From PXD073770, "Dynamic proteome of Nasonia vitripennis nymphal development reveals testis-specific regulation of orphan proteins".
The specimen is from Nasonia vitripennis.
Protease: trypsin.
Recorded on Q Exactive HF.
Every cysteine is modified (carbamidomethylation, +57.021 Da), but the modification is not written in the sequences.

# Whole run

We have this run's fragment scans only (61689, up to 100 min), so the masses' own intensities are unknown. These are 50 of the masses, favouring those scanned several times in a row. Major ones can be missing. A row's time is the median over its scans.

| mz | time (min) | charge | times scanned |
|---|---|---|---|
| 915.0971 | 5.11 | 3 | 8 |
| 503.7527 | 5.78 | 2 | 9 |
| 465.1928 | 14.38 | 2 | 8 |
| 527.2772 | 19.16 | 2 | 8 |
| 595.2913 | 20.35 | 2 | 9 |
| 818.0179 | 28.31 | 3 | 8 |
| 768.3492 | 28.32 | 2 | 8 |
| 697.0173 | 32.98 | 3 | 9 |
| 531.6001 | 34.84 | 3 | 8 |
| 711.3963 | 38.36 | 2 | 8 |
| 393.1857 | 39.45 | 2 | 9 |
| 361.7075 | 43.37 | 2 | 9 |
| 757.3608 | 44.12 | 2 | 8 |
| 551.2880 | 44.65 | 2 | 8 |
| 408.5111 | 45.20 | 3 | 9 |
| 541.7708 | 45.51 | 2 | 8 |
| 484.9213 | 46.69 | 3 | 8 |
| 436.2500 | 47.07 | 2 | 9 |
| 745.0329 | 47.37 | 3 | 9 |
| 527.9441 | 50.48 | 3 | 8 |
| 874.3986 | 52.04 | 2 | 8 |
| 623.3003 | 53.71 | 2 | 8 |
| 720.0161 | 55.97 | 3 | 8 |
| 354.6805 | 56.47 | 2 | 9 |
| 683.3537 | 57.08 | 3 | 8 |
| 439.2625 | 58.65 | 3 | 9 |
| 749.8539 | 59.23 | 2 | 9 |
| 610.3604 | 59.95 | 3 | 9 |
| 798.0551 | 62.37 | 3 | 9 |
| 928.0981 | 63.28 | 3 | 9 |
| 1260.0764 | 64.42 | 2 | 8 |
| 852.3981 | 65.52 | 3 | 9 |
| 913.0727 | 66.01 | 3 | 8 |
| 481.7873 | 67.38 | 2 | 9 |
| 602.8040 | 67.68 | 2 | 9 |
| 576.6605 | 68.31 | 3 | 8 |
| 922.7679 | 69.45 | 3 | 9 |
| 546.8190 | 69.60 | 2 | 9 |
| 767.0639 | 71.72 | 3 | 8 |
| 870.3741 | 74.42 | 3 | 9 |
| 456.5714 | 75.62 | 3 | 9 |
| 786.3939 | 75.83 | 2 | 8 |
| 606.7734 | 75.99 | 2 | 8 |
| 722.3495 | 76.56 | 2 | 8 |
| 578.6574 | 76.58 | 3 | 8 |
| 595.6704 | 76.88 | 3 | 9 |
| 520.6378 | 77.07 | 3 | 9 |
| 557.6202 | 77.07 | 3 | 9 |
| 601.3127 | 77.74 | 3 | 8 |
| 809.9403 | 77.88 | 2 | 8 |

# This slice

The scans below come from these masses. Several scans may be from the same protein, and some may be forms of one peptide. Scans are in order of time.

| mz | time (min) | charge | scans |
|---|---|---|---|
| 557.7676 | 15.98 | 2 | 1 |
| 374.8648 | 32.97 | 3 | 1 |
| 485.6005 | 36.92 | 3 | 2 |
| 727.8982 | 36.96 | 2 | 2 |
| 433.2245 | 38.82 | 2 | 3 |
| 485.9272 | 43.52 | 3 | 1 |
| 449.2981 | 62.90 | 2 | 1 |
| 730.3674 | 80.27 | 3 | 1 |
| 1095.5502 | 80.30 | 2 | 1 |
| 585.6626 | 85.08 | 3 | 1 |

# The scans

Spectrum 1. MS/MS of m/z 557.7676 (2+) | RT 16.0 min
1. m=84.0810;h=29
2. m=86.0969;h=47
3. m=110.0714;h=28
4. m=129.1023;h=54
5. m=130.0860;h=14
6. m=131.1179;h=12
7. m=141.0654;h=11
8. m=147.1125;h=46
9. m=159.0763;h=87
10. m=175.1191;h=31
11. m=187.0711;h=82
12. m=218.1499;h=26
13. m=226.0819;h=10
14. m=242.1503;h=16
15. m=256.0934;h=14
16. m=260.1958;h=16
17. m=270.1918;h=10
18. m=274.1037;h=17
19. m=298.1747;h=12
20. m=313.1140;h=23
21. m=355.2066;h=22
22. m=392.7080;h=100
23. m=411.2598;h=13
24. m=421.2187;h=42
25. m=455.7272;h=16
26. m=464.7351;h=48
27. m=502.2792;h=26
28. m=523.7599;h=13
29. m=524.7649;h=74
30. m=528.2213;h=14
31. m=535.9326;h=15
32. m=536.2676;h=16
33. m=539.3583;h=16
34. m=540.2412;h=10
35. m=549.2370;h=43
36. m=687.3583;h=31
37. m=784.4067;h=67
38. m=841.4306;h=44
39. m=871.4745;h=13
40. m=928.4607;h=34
Explained peaks:
mz,ion
147.1125,y1 +K
218.1499,y2 +A
355.2066,y3 +H
502.2792,y4 +F
687.3583,y6 +GQ
784.4067,y7 +P
392.7080,y7²⁺
841.4306,y8 +G
421.2187,y8²⁺
928.4607,y9 +S
464.7351,y9²⁺
187.0711,b2 +DA
274.1037,b3 +S
129.1023,y1-H2O
130.0860,y1-NH3
455.7272,y9-H2O²⁺
256.0934,b3-H2O
313.1140,b4-H2O
159.0763,a2
84.0810,immonium K-NH3
110.0714,immonium H
Best candidate: DASGPGQFHAK
How sure: 99%

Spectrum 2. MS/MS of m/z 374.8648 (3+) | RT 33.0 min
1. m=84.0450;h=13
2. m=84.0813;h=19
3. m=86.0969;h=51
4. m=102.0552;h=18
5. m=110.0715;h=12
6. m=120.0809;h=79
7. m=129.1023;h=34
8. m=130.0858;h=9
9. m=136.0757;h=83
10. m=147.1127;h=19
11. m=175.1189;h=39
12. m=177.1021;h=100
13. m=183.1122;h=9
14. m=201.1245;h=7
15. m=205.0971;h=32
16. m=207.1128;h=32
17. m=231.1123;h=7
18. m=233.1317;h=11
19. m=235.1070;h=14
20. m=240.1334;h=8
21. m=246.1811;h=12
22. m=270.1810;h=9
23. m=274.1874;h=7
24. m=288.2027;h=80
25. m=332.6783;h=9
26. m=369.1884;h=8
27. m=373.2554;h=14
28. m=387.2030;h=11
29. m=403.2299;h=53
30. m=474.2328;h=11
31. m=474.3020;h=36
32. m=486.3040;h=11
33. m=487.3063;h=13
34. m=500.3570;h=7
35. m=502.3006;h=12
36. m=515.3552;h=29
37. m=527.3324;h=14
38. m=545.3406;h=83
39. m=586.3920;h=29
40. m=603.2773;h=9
Explained peaks:
mz,ion
175.1189,y1 +R
288.2027,y2 +I
403.2299,y3 +D
502.3006,y4 +V
240.1334,b2-H2O
387.2030,b3-H2O
474.2328,b4-H2O
603.2773,b5-H2O
102.0552,a1
369.1884,p-NH3³⁺
84.0450,immonium E-H2O
84.0813,immonium K-NH3
86.0969,immonium L/I
120.0809,immonium F
Best candidate: EKFSEVDIR
How sure: 99%

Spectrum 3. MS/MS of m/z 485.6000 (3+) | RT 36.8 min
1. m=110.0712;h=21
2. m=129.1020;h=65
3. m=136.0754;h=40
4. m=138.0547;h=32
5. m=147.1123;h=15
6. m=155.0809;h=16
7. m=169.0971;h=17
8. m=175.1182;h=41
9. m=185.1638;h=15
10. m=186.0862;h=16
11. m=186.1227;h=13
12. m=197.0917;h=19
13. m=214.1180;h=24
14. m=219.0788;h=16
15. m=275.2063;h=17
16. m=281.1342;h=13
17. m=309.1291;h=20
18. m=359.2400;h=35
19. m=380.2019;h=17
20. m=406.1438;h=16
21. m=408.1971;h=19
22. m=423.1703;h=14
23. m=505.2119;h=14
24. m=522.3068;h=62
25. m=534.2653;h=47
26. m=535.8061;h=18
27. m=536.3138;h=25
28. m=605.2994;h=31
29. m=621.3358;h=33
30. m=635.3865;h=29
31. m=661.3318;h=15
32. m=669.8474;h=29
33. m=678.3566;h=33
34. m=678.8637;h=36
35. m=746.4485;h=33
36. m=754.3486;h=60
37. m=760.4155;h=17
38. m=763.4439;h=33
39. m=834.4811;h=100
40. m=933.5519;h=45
Explained peaks:
mz,ion
175.1182,y1 +R
359.2400,y3 +AI
522.3068,y4 +Y
635.3865,y5 +I
763.4439,y6 +Q
834.4811,y7 +A
933.5519,y8 +V
535.8061,y9²⁺ +H
621.3358,y12²⁺ +GGG
678.3566,y13²⁺ +N
214.1180,b2 +VN
669.8474,y13-NH3²⁺
197.0917,b2-NH3
505.2119,b6-NH3
186.1227,a2
309.1291,internal-GGGH
110.0712,immonium H
136.0754,immonium Y
678.8637,y13²⁺ isotope
Best candidate: VNGGGHVAQIYAIR
How sure: 99%

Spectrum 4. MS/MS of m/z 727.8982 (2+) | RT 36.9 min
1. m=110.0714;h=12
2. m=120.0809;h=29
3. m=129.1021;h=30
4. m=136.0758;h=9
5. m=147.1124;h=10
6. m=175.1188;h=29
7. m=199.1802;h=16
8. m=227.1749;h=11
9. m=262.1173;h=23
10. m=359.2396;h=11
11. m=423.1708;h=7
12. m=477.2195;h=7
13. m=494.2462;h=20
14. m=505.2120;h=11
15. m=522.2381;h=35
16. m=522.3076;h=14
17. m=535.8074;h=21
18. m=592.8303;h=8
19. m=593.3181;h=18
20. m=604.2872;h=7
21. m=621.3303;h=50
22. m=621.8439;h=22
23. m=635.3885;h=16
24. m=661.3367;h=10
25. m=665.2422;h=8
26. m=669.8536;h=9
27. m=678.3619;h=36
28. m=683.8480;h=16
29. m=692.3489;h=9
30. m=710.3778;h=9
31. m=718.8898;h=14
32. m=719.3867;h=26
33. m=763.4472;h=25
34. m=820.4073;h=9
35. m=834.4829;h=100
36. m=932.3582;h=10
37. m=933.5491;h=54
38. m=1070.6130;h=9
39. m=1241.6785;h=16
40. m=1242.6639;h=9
Same neutral mass as scan 3, at another charge and at about the same time. Shared peaks include that scan's y3, y4, y5, y6, y7, y8, y9²⁺ and y13²⁺.
Explained peaks:
mz,ion
175.1188,y1 +R
359.2396,y3 +AI
522.3076,y4 +Y
635.3885,y5 +I
763.4472,y6 +Q
834.4829,y7 +A
933.5491,y8 +V
1070.6130,y9 +H
535.8074,y9²⁺
592.8303,y11²⁺ +GG
1241.6785,y12 +G
678.3619,y13²⁺ +N
522.2381,b6
692.3489,b8 +VA
820.4073,b9 +Q
669.8536,y13-NH3²⁺
505.2120,b6-NH3
604.2872,b7-NH3
494.2462,a6
718.8898,p-H2O²⁺
719.3867,p-NH3²⁺
110.0714,immonium H
136.0758,immonium Y
Best candidate: VNGGGHVAQIYAIR
How sure: 99%

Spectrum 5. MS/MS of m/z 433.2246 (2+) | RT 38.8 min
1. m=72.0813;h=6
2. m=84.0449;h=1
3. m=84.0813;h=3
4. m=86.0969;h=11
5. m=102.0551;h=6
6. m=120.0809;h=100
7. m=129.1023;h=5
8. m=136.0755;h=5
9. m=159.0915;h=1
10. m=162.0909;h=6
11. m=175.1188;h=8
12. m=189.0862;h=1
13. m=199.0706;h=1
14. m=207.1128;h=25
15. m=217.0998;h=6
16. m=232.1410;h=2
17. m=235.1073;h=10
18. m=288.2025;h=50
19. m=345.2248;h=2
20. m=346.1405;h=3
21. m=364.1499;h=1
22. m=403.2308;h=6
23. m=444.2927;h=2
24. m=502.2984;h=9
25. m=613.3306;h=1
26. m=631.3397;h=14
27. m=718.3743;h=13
Compared with scan 2, the neutral mass is about 257.14 Da lighter. The peaks in common include that scan's y1, y2, y3 and y4.
Explained peaks:
mz,ion
175.1188,y1 +R
288.2025,y2 +I
403.2308,y3 +D
502.2984,y4 +V
631.3397,y5 +E
718.3743,y6 +S
235.1073,b2 +FS
364.1499,b3 +E
613.3306,y5-H2O
217.0998,b2-H2O
346.1405,b3-H2O
207.1128,a2
72.0813,immonium V
84.0449,immonium E-H2O
86.0969,immonium L/I
102.0551,immonium E
120.0809,immonium F
Best candidate: FSEVDIR
How sure: 99%

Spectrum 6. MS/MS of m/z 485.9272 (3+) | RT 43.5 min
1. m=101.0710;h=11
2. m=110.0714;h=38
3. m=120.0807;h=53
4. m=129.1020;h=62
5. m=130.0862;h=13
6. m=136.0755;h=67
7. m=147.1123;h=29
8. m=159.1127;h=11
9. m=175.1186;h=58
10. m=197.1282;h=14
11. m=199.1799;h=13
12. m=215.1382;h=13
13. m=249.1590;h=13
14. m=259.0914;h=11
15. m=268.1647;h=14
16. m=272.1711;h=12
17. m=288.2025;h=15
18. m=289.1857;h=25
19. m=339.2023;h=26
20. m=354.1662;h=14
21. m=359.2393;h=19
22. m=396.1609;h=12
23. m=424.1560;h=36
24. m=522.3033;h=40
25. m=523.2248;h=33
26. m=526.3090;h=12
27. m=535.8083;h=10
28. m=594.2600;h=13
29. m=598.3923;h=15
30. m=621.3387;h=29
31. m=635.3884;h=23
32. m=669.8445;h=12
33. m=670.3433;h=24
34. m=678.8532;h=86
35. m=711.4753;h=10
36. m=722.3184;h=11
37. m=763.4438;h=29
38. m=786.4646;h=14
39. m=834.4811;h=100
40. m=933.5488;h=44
Against scan 4, this peptide measures about 0.98 Da heavier. Recurring here: that scan's y1, y3, y4, y5, y6, y7, y8 and y9²⁺. Moved by the same mass, divided by the ion's charge: that scan's b6 to 523.2248, y13²⁺ to 678.8532.
Explained peaks:
mz,ion
175.1186,y1 +R
288.2025,y2 +I
359.2393,y3 +A
522.3033,y4 +Y
635.3884,y5 +I
763.4438,y6 +Q
834.4811,y7 +A
933.5488,y8 +V
535.8083,y9²⁺ +H
621.3387,y12²⁺ +GGG
678.8532,y13²⁺ +N[+0.9840]
523.2248,b6
670.3433,y13-NH3²⁺
101.0710,immonium Q
110.0714,immonium H
136.0755,immonium Y
Best candidate: VN[+0.9840]GGGHVAQIYAIR
How sure: 99%

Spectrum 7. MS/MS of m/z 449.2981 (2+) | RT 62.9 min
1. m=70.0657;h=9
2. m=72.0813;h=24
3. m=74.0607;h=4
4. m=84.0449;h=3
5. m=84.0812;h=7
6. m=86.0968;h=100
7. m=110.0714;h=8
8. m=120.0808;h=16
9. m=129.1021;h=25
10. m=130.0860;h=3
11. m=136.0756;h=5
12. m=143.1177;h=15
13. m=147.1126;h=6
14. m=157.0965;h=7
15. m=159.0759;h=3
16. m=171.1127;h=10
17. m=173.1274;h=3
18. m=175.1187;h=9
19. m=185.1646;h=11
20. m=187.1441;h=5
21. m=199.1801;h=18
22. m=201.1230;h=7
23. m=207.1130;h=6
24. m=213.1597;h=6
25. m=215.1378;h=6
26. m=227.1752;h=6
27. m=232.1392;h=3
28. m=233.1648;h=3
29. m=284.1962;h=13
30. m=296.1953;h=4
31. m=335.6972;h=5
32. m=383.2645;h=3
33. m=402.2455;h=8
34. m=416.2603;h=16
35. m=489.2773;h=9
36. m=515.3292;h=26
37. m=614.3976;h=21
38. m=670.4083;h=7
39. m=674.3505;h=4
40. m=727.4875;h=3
Explained peaks:
mz,ion
175.1187,y1 +R
416.2603,y4 +GLA
515.3292,y5 +V
614.3976,y6 +V
727.4875,y7 +I
171.1127,b2 +GL
284.1962,b3 +I
383.2645,b4 +V
143.1177,a2
129.1021,internal-VG-CO
157.0965,internal-VG
185.1646,internal-IV-CO
199.1801,internal-LI-CO
213.1597,internal-IV
227.1752,internal-LI
72.0813,immonium V
86.0968,immonium L/I
Best candidate: GLIVVGLAR
How sure: 99%

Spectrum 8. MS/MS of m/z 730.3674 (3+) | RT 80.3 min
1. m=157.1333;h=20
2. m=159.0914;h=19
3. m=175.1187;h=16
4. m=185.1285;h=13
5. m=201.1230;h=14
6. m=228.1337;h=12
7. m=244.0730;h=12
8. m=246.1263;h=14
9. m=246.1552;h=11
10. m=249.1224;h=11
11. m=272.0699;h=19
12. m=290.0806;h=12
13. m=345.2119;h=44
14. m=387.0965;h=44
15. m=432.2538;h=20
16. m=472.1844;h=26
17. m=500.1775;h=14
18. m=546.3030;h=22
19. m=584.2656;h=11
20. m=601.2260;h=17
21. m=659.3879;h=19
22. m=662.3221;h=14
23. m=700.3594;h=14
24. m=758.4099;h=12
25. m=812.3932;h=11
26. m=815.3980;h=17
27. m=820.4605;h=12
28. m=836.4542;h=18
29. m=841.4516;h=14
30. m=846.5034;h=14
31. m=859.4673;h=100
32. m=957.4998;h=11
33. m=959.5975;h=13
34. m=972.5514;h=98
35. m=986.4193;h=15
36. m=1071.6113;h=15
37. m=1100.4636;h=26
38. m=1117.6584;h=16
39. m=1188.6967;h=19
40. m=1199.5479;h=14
Explained peaks:
mz,ion
546.3030,y4
659.3879,y5 +L
859.4673,y7 +EA
972.5514,y8 +I
1071.6113,y9 +V
836.4542,y14²⁺
290.0806,b2 +EC
841.4516,y7-H2O
272.0699,b2-H2O
387.0965,b3-H2O
500.1775,b4-H2O
601.2260,b5-H2O
986.4193,b8-H2O
1100.4636,b9-H2O
157.1333,internal-AL-CO
185.1285,internal-AL
228.1337,internal-LN
159.0914,immonium W
Best candidate: ECDITKEQNVIEALNWVK
How sure: 90%

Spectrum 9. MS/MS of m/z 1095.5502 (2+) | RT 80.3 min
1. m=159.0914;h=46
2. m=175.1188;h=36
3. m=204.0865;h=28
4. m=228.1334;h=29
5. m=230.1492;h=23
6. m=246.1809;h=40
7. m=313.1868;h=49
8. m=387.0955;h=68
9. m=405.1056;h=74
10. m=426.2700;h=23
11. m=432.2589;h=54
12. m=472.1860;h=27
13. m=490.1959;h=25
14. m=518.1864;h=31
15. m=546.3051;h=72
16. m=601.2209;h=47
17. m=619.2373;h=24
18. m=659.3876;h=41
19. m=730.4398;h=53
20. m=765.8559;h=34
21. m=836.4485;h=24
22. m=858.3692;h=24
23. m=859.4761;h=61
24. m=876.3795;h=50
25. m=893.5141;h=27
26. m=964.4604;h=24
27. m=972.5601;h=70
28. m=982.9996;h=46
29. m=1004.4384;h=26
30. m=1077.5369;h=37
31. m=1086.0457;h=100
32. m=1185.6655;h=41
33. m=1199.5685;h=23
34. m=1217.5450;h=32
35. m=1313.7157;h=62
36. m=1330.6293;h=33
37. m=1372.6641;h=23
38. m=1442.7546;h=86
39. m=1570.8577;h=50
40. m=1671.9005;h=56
Explained peaks:
mz,ion
246.1809,y2 +VK
432.2589,y3 +W
546.3051,y4 +N
659.3876,y5 +L
859.4761,y7 +EA
972.5601,y8 +I
1185.6655,y10 +NV
1313.7157,y11 +Q
1442.7546,y12 +E
1570.8577,y13 +K
1671.9005,y14 +T
836.4485,y14²⁺
405.1056,b3 +ECD
518.1864,b4 +I
619.2373,b5 +T
876.3795,b7 +KE
1004.4384,b8 +Q
1217.5450,b10 +NV
1330.6293,b11 +I
765.8559,b13²⁺ +EA
387.0955,b3-H2O
601.2209,b5-H2O
858.3692,b7-H2O
490.1959,a4
1086.0457,p-H2O²⁺
228.1334,internal-LN
230.1492,internal-TK
159.0914,immonium W
Best candidate: ECDITKEQNVIEALNWVK at M+1
How sure: 99%

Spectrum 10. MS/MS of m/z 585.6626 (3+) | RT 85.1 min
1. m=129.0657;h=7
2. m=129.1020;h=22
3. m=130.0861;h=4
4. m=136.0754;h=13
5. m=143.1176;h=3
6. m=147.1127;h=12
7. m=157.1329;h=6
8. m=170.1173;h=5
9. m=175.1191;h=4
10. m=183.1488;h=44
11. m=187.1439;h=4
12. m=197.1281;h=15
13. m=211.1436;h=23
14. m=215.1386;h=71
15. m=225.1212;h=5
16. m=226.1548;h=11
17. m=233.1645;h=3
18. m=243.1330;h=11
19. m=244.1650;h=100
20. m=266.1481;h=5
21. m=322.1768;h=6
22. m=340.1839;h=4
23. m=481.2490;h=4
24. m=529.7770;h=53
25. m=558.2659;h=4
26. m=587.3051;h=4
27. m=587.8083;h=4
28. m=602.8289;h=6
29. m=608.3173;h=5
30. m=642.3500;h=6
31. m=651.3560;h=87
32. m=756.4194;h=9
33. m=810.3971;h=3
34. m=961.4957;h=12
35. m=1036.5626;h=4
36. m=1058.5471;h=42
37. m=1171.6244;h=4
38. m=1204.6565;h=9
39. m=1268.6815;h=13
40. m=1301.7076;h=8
Explained peaks: none
Best candidate: not identified

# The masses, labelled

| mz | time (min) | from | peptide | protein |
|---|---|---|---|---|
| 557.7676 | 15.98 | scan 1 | DASGPGQFHAK | Uncharacterized protein (A0A7M7GCZ7) |
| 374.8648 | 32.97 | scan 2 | EKFSEVDIR | Small ribosomal subunit protein uS9 (A0A7M7GEU6) |
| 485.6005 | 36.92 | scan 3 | VNGGGHVAQIYAIR | Small ribosomal subunit protein uS9 (A0A7M7GEU6) |
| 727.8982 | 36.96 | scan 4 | VNGGGHVAQIYAIR | Small ribosomal subunit protein uS9 (A0A7M7GEU6) |
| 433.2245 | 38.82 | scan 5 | FSEVDIR | Small ribosomal subunit protein uS9 (A0A7M7GEU6) |
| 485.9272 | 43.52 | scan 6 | VN[+0.9840]GGGHVAQIYAIR | Small ribosomal subunit protein uS9 (A0A7M7GEU6) |
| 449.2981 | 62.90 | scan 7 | GLIVVGLAR | Uncharacterized protein (A0A7M7GCZ7) |
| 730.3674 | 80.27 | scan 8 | ECDITKEQNVIEALNWVK | Uncharacterized protein (A0A7M7GCZ7) |
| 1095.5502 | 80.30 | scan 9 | ECDITKEQNVIEALNWVK at M+1 | Uncharacterized protein (A0A7M7GCZ7) |
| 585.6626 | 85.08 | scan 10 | unlabelled | - |

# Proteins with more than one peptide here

- Scans 1, 7, 8 and 9: 3 peptides of Uncharacterized protein (A0A7M7GCZ7). These scans cover residues 295-303 and 314-342 of its 513 residues.
- Scans 2, 3, 4, 5 and 6: 3 peptides of Small ribosomal subunit protein uS9 (100680414, A0A7M7GEU6). These scans cover residues 63-71 and 74-87 of its 148 residues.